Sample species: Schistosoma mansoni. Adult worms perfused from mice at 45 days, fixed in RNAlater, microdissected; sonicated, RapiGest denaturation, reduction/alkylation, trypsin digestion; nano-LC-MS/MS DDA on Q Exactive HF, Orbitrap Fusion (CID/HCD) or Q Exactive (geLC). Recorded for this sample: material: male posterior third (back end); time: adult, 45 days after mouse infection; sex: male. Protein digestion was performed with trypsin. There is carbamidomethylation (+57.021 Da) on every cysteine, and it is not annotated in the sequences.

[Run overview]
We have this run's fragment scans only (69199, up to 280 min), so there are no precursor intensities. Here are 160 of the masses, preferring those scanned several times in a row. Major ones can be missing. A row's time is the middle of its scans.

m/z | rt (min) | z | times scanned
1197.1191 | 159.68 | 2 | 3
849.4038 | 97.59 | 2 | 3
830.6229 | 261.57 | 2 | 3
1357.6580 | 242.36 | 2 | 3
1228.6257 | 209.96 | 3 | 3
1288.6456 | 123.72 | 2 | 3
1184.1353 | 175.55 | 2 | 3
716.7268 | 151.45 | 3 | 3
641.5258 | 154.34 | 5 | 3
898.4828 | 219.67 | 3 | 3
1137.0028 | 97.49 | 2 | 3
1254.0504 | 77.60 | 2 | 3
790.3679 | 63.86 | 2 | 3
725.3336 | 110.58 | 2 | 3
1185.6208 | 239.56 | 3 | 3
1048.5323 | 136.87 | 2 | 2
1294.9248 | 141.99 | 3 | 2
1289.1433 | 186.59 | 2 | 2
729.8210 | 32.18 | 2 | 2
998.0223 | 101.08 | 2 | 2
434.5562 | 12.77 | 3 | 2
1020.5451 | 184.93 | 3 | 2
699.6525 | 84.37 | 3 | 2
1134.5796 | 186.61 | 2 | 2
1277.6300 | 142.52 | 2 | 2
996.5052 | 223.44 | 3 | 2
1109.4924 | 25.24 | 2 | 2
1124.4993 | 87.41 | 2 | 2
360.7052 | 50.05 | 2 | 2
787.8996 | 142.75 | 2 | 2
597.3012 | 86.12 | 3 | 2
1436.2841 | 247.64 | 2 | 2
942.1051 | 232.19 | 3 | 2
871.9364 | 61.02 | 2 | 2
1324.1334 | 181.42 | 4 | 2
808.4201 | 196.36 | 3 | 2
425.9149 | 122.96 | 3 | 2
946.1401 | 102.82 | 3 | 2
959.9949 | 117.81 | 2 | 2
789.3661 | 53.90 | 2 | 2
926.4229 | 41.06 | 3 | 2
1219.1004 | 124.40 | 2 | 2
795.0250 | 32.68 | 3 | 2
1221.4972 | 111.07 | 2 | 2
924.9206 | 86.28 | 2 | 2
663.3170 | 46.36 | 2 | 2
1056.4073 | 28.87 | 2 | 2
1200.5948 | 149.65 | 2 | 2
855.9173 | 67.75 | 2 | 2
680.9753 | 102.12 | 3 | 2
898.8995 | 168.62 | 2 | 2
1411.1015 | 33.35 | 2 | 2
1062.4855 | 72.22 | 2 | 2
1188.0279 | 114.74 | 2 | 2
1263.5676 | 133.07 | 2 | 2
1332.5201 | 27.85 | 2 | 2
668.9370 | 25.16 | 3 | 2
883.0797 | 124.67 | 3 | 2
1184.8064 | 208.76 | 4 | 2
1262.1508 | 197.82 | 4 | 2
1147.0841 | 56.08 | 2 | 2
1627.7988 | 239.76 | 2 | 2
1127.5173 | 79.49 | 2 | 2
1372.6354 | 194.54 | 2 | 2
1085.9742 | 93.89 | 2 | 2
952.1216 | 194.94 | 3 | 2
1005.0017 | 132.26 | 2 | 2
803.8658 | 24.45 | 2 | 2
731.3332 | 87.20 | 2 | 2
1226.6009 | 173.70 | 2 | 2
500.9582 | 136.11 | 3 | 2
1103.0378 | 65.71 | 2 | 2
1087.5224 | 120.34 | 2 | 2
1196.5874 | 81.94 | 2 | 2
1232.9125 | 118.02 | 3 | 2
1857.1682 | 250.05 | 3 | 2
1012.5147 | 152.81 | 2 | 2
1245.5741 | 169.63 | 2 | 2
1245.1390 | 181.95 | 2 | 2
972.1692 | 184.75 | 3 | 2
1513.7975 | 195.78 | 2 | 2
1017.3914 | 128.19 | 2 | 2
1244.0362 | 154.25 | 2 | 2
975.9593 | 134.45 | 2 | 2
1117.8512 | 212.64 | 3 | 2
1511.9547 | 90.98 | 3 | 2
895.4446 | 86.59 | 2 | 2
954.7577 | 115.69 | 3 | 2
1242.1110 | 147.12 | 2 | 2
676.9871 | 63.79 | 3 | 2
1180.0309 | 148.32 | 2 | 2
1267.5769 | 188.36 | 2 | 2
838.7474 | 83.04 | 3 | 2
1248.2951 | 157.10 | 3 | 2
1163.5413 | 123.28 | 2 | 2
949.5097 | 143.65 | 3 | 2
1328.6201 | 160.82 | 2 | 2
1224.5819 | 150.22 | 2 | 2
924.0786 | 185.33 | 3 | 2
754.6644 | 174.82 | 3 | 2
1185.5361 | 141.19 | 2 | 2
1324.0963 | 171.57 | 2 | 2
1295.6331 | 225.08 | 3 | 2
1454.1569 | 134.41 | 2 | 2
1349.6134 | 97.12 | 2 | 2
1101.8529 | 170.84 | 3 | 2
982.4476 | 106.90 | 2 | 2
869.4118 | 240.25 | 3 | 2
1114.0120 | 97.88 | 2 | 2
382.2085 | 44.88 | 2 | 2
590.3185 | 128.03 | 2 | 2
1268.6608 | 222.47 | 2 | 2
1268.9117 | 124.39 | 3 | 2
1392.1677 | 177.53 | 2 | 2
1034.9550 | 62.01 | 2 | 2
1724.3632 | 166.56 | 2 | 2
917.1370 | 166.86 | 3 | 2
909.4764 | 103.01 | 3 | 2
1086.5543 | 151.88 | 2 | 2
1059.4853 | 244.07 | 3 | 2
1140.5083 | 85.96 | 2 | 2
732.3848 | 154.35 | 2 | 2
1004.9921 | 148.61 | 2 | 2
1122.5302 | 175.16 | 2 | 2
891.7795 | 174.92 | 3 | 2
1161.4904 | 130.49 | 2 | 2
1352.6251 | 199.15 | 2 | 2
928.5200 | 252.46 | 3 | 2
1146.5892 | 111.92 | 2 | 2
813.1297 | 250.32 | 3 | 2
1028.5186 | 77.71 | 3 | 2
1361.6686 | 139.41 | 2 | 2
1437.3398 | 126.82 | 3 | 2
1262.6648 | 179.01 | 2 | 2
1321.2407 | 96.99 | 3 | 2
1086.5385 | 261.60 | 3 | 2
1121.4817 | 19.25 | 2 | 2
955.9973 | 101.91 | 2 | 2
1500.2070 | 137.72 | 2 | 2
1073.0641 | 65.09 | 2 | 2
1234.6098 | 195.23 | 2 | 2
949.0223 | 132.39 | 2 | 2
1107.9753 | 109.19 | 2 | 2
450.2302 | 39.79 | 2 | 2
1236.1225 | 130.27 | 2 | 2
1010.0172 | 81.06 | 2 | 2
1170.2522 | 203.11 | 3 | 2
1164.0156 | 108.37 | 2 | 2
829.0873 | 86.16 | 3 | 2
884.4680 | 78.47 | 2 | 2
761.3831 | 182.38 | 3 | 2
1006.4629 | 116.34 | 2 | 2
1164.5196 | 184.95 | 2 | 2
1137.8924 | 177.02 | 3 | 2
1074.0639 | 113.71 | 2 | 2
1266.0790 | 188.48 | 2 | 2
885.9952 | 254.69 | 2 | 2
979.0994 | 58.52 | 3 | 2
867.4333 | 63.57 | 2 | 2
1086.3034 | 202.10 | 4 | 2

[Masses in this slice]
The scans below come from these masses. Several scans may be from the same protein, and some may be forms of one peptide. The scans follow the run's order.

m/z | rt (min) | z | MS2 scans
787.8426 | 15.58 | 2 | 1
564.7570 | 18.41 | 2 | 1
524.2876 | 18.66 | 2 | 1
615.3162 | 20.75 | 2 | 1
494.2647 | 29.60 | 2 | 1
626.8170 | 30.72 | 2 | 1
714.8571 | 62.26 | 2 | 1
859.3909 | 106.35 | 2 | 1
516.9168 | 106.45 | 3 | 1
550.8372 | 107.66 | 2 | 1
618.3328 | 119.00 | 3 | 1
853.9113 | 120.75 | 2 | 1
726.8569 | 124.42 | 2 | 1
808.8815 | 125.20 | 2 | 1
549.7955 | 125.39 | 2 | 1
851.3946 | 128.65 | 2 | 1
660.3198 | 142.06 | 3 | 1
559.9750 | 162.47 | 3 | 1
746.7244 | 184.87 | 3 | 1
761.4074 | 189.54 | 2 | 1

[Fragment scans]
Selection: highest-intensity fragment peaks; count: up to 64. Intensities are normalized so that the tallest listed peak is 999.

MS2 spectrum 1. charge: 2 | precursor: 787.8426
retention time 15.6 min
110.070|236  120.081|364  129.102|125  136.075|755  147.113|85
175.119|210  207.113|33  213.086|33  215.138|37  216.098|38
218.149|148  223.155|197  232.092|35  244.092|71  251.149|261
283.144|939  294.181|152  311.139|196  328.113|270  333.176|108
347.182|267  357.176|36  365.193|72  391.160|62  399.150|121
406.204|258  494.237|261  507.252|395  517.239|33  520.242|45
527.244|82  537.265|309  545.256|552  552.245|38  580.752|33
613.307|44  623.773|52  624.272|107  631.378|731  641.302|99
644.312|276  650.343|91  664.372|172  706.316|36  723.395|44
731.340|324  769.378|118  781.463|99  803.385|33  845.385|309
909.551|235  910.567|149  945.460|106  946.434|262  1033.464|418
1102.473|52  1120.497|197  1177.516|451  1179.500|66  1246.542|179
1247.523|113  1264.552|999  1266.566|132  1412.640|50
Fragment ions: y1 +R = 175.119, y4 +GSS = 406.204, y5 +T = 507.252, y6 +H = 644.312, y7 +S = 731.340, y8 +N = 845.385, y9 +T = 946.434, y10 +S = 1033.464, y10^2+ = 517.239, y11 +S = 1120.497, y12 +G = 1177.516, y13 +S = 1264.552, y14^2+ +F = 706.316, b2 +YF = 311.139, y12-NH3^2+ = 580.752, y13-H2O = 1246.542, y13-NH3 = 1247.523, y13-H2O^2+ = 623.773, a2 = 283.144, int(TN) = 216.098, int(SGS) = 232.092, imm. H = 110.070, imm. F = 120.081, imm. Y = 136.075
Ranking:
1. YFSGSSTNSHTGSSR	0.99

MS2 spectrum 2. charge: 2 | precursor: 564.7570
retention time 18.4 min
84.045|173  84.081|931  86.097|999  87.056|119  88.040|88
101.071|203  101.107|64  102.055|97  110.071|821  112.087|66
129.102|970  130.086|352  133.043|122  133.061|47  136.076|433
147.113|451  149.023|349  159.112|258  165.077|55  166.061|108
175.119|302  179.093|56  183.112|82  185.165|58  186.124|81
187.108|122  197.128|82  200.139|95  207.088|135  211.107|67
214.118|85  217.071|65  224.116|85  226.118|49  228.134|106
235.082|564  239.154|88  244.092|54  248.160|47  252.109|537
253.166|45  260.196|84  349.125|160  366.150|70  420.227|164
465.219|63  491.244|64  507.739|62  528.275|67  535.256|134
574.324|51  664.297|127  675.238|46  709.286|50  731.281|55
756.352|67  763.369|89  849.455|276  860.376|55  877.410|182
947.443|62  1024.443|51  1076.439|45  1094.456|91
Fragment ions: y1 +K = 147.113, y2 +L = 260.196, y3 +C = 420.227, y4 +D = 535.256, y5 +E = 664.297, y6 +V = 763.369, y7 +N = 877.410, y8^2+ +H = 507.739, b2 +NH = 252.109, b3 +N = 366.150, b4 +V = 465.219, b6 +ED = 709.286, y1-H2O = 129.102, y1-NH3 = 130.086, y7-NH3 = 860.376, b2-NH3 = 235.082, b3-NH3 = 349.125, a1 = 87.056, a2 = 224.116, int(NV-CO) = 186.124, int(NV) = 214.118, imm. E-H2O = 84.045, imm. K-NH3 = 84.081, imm. L/I = 86.097, imm. D = 88.040, imm. K = 101.107, imm. E = 102.055, imm. H = 110.071, imm. C(cam) = 133.043
Ranking:
1. NHNVEDCLK	0.99

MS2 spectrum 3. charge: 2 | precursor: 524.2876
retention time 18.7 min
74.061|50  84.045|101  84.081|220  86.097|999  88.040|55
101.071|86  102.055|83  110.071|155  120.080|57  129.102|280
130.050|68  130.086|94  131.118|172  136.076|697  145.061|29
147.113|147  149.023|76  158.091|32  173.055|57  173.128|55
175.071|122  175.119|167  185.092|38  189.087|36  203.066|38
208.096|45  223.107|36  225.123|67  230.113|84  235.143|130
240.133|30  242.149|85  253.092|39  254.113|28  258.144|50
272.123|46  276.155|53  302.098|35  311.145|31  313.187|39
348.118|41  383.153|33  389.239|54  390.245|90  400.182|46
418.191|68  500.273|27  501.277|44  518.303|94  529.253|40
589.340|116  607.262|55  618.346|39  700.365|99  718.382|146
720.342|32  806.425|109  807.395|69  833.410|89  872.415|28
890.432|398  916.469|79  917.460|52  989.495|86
Fragment ions: y1 +K = 147.113, y2 +E = 276.155, y3 +I = 389.239, y5 +TQ = 618.346, y7 +ST = 806.425, b2 +IQ = 242.149, y1-H2O = 129.102, y1-NH3 = 130.086, y2-H2O = 258.144, y4-NH3 = 500.273, y8-H2O = 916.469, y8-NH3 = 917.460, b2-NH3 = 225.123, int(QSTT) = 418.191, imm. T = 74.061, imm. E-H2O = 84.045, imm. K-NH3 = 84.081, imm. L/I = 86.097, imm. Q = 101.071, imm. E = 102.055
Ranking:
1. IQSTTQIEK	0.99

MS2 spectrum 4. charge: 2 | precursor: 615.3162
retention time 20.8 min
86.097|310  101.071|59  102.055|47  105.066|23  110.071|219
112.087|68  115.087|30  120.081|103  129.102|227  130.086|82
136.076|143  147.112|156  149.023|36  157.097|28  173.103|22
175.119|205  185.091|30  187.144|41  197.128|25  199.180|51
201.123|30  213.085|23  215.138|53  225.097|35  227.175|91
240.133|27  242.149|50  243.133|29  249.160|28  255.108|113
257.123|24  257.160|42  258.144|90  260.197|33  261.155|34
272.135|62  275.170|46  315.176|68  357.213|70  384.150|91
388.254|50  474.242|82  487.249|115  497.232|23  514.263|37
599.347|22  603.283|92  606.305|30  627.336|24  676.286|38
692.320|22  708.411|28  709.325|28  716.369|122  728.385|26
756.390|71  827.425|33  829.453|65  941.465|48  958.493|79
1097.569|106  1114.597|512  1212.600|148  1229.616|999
Fragment ions: y1 +R = 175.119, y4 +ANN = 474.242, y5 +E = 603.283, y6 +I = 716.369, y7 +I = 829.453, y8 +E = 958.493, y9 +R = 1114.597, b2 +DR = 272.135, b4 +EI = 514.263, b6 +IE = 756.390, b7 +A = 827.425, b8 +N = 941.465, y9-NH3 = 1097.569, b2-NH3 = 255.108, b3-NH3 = 384.150, b4-NH3 = 497.232, p-H2O^2+ = 606.305, p = 1229.616, imm. L/I = 86.097, imm. E = 102.055, imm. R-NH3 = 112.087
Ranking:
1. DREIIEANNR	0.99

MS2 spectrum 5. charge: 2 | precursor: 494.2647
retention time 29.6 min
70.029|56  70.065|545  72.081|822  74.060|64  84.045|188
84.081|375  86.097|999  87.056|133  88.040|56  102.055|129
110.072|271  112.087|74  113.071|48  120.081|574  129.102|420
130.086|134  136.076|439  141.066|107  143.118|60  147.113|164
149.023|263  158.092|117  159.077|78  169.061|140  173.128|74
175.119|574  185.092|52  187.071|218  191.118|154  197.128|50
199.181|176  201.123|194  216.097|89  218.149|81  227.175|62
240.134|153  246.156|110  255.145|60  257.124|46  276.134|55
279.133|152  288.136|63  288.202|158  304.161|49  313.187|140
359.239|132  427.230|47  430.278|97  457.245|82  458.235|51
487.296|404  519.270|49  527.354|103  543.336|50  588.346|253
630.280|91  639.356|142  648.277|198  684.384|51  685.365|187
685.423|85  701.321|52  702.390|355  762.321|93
Fragment ions: y1 +R = 175.119, y2 +A = 246.156, y3 +L = 359.239, y4 +A = 430.278, y5 +G = 487.296, y6 +T = 588.346, y7 +N = 702.390, b2 +EG = 187.071, y1-NH3 = 158.092, y7-H2O = 684.384, y7-NH3 = 685.365, b2-H2O = 169.061, a1 = 102.055, a2 = 159.077, int(NT) = 216.097, int(GALA) = 313.187, imm. V = 72.081, imm. T = 74.060, imm. E-H2O = 84.045, imm. L/I = 86.097, imm. N = 87.056, imm. R-NH3 = 112.087
Ranking:
1. EGVNTGALAR	0.99

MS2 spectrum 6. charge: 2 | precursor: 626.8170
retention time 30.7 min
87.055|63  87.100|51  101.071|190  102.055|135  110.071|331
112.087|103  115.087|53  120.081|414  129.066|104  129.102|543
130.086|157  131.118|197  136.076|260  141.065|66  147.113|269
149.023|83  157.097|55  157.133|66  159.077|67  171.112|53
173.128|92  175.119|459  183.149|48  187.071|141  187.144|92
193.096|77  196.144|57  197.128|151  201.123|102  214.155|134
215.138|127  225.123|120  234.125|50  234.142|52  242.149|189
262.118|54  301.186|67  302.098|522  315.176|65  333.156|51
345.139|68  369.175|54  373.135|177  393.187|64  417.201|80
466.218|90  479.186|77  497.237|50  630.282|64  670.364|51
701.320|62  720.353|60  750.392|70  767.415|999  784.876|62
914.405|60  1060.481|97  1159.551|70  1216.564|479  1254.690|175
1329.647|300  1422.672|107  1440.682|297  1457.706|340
Fragment ions: y1 +R = 175.119, y6 = 670.364, y7 +P = 767.415, b2 +AD = 187.071, b3 +D = 302.098, b4 +A = 373.135, y7-NH3 = 750.392, a2 = 159.077, a4 = 345.139, int(PSAH) = 393.187, imm. H = 110.071, imm. R-NH3 = 112.087
Ranking:
1. ADDAIPSAHVTR	0.99

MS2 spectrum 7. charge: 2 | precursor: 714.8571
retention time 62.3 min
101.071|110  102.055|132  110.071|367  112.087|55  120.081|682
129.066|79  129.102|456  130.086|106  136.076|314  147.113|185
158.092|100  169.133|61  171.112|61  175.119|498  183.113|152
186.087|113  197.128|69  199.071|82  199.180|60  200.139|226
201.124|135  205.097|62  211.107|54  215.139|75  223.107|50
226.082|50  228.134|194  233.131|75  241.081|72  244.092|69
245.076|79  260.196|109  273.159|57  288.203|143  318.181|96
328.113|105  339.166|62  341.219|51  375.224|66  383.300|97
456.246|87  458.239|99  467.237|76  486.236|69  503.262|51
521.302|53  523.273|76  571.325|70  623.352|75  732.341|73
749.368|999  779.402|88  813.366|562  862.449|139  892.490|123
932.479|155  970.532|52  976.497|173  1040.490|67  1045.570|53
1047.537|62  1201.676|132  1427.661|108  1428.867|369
Fragment ions: y1 +R = 175.119, y6 = 813.366, y8 +NL = 1040.490, b2 +LG = 171.112, b3 +F = 318.181, b5 +AN = 503.262, y1-NH3 = 158.092, y4-CH4SO = 523.273, y6-CH4SO = 749.368, y7-CH4SO = 862.449, y8-CH4SO = 976.497, y9-CH4SO = 1047.537, b5-NH3 = 486.236, imm. Q = 101.071, imm. E = 102.055, imm. H = 110.071, imm. R-NH3 = 112.087, imm. F = 120.081
Ranking:
1. LGFANLPEQM(ox)HR	0.99

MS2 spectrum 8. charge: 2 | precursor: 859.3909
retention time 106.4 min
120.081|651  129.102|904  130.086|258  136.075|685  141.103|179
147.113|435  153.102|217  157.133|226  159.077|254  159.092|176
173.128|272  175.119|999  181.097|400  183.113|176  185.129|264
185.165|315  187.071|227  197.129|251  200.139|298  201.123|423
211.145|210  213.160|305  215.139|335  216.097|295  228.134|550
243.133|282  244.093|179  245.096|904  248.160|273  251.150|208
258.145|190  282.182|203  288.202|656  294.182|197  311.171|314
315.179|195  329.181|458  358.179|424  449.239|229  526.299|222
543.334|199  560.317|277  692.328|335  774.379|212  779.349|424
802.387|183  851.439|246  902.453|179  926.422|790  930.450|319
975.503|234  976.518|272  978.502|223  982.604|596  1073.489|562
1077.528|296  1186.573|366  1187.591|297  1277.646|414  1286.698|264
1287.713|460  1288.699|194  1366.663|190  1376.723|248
Fragment ions: y1 +K = 147.113, y2 +T = 248.160, y7 = 779.349, y8 +F = 926.422, y9 +F = 1073.489, y10 +L = 1186.573, b2 +DA = 187.071, y1-H2O = 129.102, y1-NH3 = 130.086, y12-CH4SO = 1366.663, a2 = 159.077, int(PM(ox)L) = 358.179, imm. F = 120.081
Ranking:
1. DATPM(ox)LFFSSNNETK	0.99

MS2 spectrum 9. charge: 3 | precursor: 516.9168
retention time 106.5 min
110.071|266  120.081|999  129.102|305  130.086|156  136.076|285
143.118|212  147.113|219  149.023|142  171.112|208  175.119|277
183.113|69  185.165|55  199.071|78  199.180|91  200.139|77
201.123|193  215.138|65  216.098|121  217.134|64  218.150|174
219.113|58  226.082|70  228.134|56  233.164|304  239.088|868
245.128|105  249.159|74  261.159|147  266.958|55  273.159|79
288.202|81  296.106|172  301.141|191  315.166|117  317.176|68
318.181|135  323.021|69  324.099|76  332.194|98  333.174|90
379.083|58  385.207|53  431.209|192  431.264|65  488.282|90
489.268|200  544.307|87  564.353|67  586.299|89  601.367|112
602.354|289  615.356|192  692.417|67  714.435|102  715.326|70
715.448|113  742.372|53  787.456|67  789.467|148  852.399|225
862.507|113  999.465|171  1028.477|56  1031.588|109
Fragment ions: y1 +R = 175.119, y4 +TFY = 586.299, y6 +HE = 852.399, y7 +F = 999.465, imm. H = 110.071, imm. F = 120.081, imm. Y = 136.076
Ranking:
1. ICYIFHETFYR	0.90

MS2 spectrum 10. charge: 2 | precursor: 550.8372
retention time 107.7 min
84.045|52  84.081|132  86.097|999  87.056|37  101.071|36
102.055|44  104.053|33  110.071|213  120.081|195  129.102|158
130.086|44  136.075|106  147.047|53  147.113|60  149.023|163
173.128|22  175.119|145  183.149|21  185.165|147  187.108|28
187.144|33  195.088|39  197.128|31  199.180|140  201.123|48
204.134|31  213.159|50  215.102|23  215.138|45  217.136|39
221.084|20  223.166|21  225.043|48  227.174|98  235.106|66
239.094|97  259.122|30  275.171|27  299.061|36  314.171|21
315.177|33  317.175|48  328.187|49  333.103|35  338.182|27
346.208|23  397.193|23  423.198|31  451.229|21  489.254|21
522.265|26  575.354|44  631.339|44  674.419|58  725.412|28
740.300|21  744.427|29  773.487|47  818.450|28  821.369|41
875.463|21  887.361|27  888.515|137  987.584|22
Fragment ions: y1 +R = 175.119, y5 = 575.354, y6 +V = 674.419, y7 +V = 773.487, y8 +D = 888.515, y9 +V = 987.584, b2 +IV = 213.159, b3 +D = 328.187, a2 = 185.165, int(VDV) = 314.171, imm. L/I = 86.097
Ranking:
1. IVDVVTSVLR	0.99
Likely co-fragmented peptide: ILMIGLDAAGK [z=2] - y1 = 147.113, y2 = 204.134, b2 = 227.174, y3 = 275.171, y4 = 346.208, y7 = 631.339, y8 = 744.427, y9 = 875.463

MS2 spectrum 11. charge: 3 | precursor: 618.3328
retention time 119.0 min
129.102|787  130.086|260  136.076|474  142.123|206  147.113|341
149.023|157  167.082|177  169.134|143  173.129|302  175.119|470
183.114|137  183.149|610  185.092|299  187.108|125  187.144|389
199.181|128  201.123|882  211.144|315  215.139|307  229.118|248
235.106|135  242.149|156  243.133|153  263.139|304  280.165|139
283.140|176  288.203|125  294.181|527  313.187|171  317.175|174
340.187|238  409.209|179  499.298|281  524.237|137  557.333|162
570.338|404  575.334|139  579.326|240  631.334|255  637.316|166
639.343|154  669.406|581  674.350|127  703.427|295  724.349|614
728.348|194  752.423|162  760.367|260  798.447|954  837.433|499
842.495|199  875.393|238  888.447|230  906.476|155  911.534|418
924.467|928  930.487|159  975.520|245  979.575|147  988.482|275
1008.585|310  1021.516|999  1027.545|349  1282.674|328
Fragment ions: y1 +R = 175.119, y5 = 631.334, y6 +E = 760.367, y7 +D = 875.393, y8 +L = 988.482, b2 +DL = 229.118, b6 = 639.343, b7 +I = 752.423, b3-NH3 = 340.187, a2 = 201.123, imm. Y = 136.076
Ranking:
1. DLKPANILLDEYGHVR	0.99
Likely co-fragmented peptide: DLPLEVAPNLR [z=2] - y2 = 288.203, y4 = 499.298, y5 = 570.338, y6 = 669.406, y7 = 798.447, y8 = 911.534, y9 = 1008.585

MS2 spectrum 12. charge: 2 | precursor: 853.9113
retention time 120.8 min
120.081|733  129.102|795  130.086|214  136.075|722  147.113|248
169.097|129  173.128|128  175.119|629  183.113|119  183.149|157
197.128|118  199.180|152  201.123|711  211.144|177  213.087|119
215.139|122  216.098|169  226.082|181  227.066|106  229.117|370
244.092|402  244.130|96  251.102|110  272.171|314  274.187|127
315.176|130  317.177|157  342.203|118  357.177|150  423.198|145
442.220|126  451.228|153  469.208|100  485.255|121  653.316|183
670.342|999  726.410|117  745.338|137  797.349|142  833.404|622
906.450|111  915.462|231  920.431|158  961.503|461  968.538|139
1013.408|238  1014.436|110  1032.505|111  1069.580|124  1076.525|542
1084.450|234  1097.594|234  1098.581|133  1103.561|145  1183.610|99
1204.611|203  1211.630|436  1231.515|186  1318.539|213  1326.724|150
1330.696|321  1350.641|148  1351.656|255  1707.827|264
Fragment ions: y1 +K = 147.113, y7 = 906.450, y11 = 1350.641, b2 +QD = 244.092, b3 +I = 357.177, y1-H2O = 129.102, y1-NH3 = 130.086, b2-H2O = 226.082, b2-NH3 = 227.066, b8-H2O = 920.431, a2 = 216.098, imm. F = 120.081, imm. Y = 136.075
Ranking:
1. QDIPAFEHYMSQLK	0.90

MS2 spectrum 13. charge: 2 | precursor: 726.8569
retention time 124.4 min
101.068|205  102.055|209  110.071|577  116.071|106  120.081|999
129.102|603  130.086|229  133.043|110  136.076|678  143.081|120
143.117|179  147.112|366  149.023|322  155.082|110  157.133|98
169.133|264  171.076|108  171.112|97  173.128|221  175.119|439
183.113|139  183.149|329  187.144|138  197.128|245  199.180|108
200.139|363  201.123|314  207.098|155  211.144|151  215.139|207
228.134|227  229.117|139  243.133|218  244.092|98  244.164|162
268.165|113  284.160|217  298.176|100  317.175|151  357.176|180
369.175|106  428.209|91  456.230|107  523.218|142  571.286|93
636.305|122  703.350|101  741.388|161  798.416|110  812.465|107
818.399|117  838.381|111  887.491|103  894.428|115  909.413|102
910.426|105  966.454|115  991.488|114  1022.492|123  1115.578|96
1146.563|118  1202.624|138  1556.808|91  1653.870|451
Fragment ions: y1 +K = 147.112, y4 +CSE = 523.218, y5 +L = 636.305, y7 +AM = 838.381, y8 +A = 909.413, y9 +I = 1022.492, y1-H2O = 129.102, y1-NH3 = 130.086, b2-H2O = 171.076, b3-H2O = 284.160, imm. E = 102.055, imm. C(cam) = 133.043
Ranking:
1. STLEIAAMLCSEK	0.90

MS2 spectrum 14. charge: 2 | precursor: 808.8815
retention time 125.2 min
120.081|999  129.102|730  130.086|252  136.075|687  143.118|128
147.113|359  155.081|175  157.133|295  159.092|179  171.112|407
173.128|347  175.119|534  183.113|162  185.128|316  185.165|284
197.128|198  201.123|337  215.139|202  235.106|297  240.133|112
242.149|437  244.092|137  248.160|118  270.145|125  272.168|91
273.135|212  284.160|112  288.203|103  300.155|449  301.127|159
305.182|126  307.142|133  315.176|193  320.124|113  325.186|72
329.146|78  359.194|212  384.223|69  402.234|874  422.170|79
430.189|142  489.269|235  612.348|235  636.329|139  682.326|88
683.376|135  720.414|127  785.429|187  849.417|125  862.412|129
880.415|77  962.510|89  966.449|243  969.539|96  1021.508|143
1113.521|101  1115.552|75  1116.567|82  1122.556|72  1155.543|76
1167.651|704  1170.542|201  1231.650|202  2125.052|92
Fragment ions: y1 +K = 147.113, y2 +T = 248.160, y3 +G = 305.182, y4 +P = 402.234, y5 +S = 489.269, y6 +F = 636.329, y9 +SNE = 966.449, y10 +F = 1113.521, y11 +G = 1170.542, b2 +LA = 185.128, b3 +D = 300.155, y1-H2O = 129.102, y1-NH3 = 130.086, y4-H2O = 384.223, a2 = 157.133, int(DFG) = 320.124, imm. F = 120.081
Ranking:
1. LADFGFSNEFSPGTK	0.99

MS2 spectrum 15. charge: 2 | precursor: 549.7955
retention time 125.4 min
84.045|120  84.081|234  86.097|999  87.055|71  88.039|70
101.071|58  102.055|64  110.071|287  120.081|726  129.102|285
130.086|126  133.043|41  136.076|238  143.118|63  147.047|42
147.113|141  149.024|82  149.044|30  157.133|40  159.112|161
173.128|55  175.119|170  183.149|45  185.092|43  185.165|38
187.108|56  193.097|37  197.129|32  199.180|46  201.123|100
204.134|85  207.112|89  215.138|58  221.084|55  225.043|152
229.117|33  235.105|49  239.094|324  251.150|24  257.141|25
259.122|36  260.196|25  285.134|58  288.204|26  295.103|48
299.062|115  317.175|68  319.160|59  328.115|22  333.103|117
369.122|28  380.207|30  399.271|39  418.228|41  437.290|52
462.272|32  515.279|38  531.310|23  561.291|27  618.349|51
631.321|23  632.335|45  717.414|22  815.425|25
Fragment ions: y1 +K = 147.113, y2 +G = 204.134, y3 +D = 319.160, y4 +V = 418.228, y5 +I = 531.310, y6 +S = 618.349, y7 +V = 717.414, b2 +FS = 235.105, y1-H2O = 129.102, y1-NH3 = 130.086, y2-NH3 = 187.108, a2 = 207.112, imm. K-NH3 = 84.081, imm. L/I = 86.097, imm. D = 88.039, imm. F = 120.081
Ranking:
1. FSFVSIVDGK	0.99

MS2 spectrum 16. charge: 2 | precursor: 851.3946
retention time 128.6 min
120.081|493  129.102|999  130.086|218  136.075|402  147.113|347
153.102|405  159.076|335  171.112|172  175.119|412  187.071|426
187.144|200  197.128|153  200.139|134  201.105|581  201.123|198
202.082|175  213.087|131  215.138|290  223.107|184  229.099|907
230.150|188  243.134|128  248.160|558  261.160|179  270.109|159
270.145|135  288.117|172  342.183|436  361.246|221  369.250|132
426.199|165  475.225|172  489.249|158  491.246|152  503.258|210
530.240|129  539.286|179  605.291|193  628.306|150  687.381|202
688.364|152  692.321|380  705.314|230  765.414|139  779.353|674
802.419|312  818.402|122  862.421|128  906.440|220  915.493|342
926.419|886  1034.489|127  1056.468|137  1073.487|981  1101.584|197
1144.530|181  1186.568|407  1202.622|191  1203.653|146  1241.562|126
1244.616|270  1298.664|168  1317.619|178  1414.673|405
Against scan 8, the neutral mass is about 15.99 Da lighter. The peaks in common include scan 8's b2, y1, y2, y7, y8, y9 and y10.
Fragment ions: y1 +K = 147.113, y2 +T = 248.160, y4 +NE = 491.246, y5 +N = 605.291, y6 +S = 692.321, y7 +S = 779.353, y8 +F = 926.419, y9 +F = 1073.487, y10 +L = 1186.568, y11 +M = 1317.619, y12 +P = 1414.673, b2 +DA = 187.071, b3 +T = 288.117, y1-H2O = 129.102, y1-NH3 = 130.086, y2-H2O = 230.150, y9-NH3 = 1056.468, b3-H2O = 270.109, a2 = 159.076, int(ATP) = 270.145, int(PML) = 342.183, int(PMLF) = 489.249, imm. F = 120.081
Ranking:
1. DATPMLFFSSNNETK	0.99

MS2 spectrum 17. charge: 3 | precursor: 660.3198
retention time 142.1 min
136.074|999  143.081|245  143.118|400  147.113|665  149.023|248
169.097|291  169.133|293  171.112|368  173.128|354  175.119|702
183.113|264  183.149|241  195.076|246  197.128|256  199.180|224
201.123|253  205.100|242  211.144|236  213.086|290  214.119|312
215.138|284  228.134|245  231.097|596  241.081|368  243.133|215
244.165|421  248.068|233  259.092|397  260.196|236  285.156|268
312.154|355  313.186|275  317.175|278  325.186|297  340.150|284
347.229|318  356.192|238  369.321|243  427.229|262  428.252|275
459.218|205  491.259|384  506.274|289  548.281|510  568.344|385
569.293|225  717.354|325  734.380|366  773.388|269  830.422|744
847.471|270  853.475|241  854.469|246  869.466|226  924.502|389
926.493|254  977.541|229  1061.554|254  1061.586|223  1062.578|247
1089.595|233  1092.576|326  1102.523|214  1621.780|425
Fragment ions: y1 +K = 147.113, y2 +L = 260.196, y3 +S = 347.229, y8 = 924.502, y9 +H = 1061.554, y14 = 1621.780, b2 +EE = 259.092, b2-H2O = 241.081, b3-H2O = 340.150, a2 = 231.097, imm. Y = 136.074
Ranking:
1. EEVASCIEHAYETLSLK	0.99

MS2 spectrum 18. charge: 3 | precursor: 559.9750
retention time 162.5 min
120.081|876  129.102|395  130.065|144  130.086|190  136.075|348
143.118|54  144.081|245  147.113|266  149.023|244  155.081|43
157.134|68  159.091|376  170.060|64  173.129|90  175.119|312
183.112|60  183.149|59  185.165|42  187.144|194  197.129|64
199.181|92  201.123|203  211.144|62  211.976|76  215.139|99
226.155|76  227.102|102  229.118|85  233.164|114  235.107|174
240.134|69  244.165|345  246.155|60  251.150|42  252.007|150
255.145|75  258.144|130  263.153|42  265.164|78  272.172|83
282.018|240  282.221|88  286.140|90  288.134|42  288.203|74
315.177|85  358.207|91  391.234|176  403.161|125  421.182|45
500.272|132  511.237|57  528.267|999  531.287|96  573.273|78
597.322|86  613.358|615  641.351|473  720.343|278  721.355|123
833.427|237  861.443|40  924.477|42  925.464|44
Fragment ions: y1 +K = 147.113, y2 +P = 244.165, y3 +F = 391.234, y8 = 924.477, b4 = 528.267, b5 +L = 641.351, y1-H2O = 129.102, y1-NH3 = 130.086, y2-H2O = 226.155, b4-NH3 = 511.237, a4 = 500.272, a5 = 613.358, int(LDG) = 286.140, imm. F = 120.081, imm. W = 159.091
Ranking:
1. RAWNLLDGTFIFPK	0.90

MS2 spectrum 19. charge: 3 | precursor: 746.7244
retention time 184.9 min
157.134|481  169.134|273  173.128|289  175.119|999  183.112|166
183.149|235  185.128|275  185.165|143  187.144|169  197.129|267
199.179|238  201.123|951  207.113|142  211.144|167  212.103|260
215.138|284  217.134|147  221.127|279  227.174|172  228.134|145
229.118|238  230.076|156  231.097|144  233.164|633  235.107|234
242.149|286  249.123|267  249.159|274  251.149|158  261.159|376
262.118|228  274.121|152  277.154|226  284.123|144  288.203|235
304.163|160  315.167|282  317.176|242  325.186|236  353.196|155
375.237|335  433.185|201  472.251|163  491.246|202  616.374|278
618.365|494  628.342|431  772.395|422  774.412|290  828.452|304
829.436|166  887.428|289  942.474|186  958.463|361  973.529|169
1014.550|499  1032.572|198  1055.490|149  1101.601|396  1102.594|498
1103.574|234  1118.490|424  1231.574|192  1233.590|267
Fragment ions: y1 +R = 175.119, y2 +L = 288.203, y3 +S = 375.237, y5 +LQ = 616.374, y9 = 1102.594, b9 = 973.529, b4-NH3^2+ = 197.129
Ranking:
1. KLPADTFSLYEDEILQSLR	0.90

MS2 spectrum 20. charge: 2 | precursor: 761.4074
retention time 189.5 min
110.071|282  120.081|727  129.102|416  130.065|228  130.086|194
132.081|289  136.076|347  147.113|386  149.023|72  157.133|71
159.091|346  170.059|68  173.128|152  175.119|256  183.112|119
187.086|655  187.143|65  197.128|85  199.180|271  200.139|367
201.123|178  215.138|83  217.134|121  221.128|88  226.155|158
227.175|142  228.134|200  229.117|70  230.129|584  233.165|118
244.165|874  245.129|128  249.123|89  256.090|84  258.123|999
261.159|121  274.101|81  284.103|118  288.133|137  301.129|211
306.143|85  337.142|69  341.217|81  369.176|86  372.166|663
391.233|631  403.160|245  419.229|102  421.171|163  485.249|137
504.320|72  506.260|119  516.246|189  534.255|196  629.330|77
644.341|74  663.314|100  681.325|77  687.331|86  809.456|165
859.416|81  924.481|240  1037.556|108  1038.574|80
Against scan 18, the neutral mass is about 156.10 Da lighter. The peaks in common include that scan's y1, y2, y3 and y8. Shifted by that mass: that scan's b4 to 372.166 (b3 here), b5 to 485.249 (b4 here).
Fragment ions: y1 +K = 147.113, y2 +P = 244.165, y3 +F = 391.233, y4 +I = 504.320, y7 +GTF = 809.456, y8 +D = 924.481, y9 +L = 1037.556, b2 +AW = 258.123, b3 +N = 372.166, b4 +L = 485.249, y1-H2O = 129.102, y1-NH3 = 130.086, y2-H2O = 226.155, a2 = 230.129, int(LL-CO) = 199.180, int(NL-CO) = 200.139, int(LD-CO) = 201.123, int(FP-CO) = 217.134, int(TF-CO) = 221.128, int(LL) = 227.175, int(NL) = 228.134, int(LD) = 229.117, int(FI-CO) = 233.165, int(FP) = 245.129, int(TF) = 249.123, int(DGT-H2O) = 256.090, int(FI) = 261.159, int(DGT) = 274.101, int(GTF-H2O) = 288.133, int(WN) = 301.129, int(GTF) = 306.143, int(NLL) = 341.217, int(GTFI) = 419.229, int(DGTF) = 421.171, imm. F = 120.081, imm. W = 159.091
Ranking:
1. AWNLLDGTFIFPK	0.99

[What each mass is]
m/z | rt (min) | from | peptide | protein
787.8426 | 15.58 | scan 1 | YFSGSSTNSHTGSSR | Septin (S5XLH6)
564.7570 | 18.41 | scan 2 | NHNVEDCLK | 26S proteasome non-ATPase regulatory subunit 8 (G4M1T7)
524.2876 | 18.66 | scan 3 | IQSTTQIEK | Septin (S5XLH6)
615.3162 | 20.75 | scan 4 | DREIIEANNR | Septin (S5XLH6)
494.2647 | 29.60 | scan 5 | EGVNTGALAR | Septin (S5XLH6)
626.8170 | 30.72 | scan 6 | ADDAIPSAHVTR | 26S proteasome non-ATPase regulatory subunit 8 (G4M1T7)
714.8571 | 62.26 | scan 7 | LGFANLPEQM(ox)HR | Septin (S5XLH6)
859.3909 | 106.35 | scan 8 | DATPM(ox)LFFSSNNETK | 26S proteasome non-ATPase regulatory subunit 8 (G4M1T7)
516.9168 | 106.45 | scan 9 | ICYIFHETFYR | dynamin GTPase (G4V9Q0)
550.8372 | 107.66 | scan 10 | IVDVVTSVLR | dynamin GTPase (G4V9Q0)
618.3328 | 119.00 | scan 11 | DLKPANILLDEYGHVR | Protein-serine/threonine kinase (A0A3Q0KV99)
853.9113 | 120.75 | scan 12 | QDIPAFEHYMSQLK | 26S proteasome non-ATPase regulatory subunit 8 (G4M1T7)
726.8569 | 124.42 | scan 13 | STLEIAAMLCSEK | 26S proteasome non-ATPase regulatory subunit 8 (G4M1T7)
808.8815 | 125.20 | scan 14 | LADFGFSNEFSPGTK | MAP/microtubule affinity-regulating kinase 3 (G4LVH5)
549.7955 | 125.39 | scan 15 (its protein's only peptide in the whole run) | FSFVSIVDGK | mRNA-decapping enzyme 2 (A0A3Q0KBW7) (rests on one peptide)
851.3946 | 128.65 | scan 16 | DATPMLFFSSNNETK | 26S proteasome non-ATPase regulatory subunit 8 (G4M1T7)
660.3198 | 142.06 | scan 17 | EEVASCIEHAYETLSLK | 26S proteasome non-ATPase regulatory subunit 8 (G4M1T7)
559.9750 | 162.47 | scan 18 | RAWNLLDGTFIFPK | 26S proteasome non-ATPase regulatory subunit 8 (G4M1T7)
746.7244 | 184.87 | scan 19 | KLPADTFSLYEDEILQSLR | Protein-serine/threonine kinase (A0A3Q0KV99)
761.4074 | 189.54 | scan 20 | AWNLLDGTFIFPK | 26S proteasome non-ATPase regulatory subunit 8 (G4M1T7)

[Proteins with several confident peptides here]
- Scans 1, 3, 4, 5 and 7: 5 peptides of Septin (S5XLH6). These scans cover residues 31-45, 66-77, 113-131 and 367-376 of its 450 residues.
- Scans 2, 6, 8, 12, 13, 16, 17, 18 and 20: 8 peptides of 26S proteasome non-ATPase regulatory subunit 8 (G4M1T7). These scans cover residues 23-31, 63-89, 186-217, 223-236 and 241-252 of its 265 residues.
- Scans 9 and 10: 2 peptides of dynamin GTPase (G4V9Q0). These scans cover residues 364-374 and 460-469 of its 689 residues.
- Scans 11 and 19: 2 peptides of Protein-serine/threonine kinase (A0A3Q0KV99). These scans cover residues 144-162 and 322-337 of its 839 residues.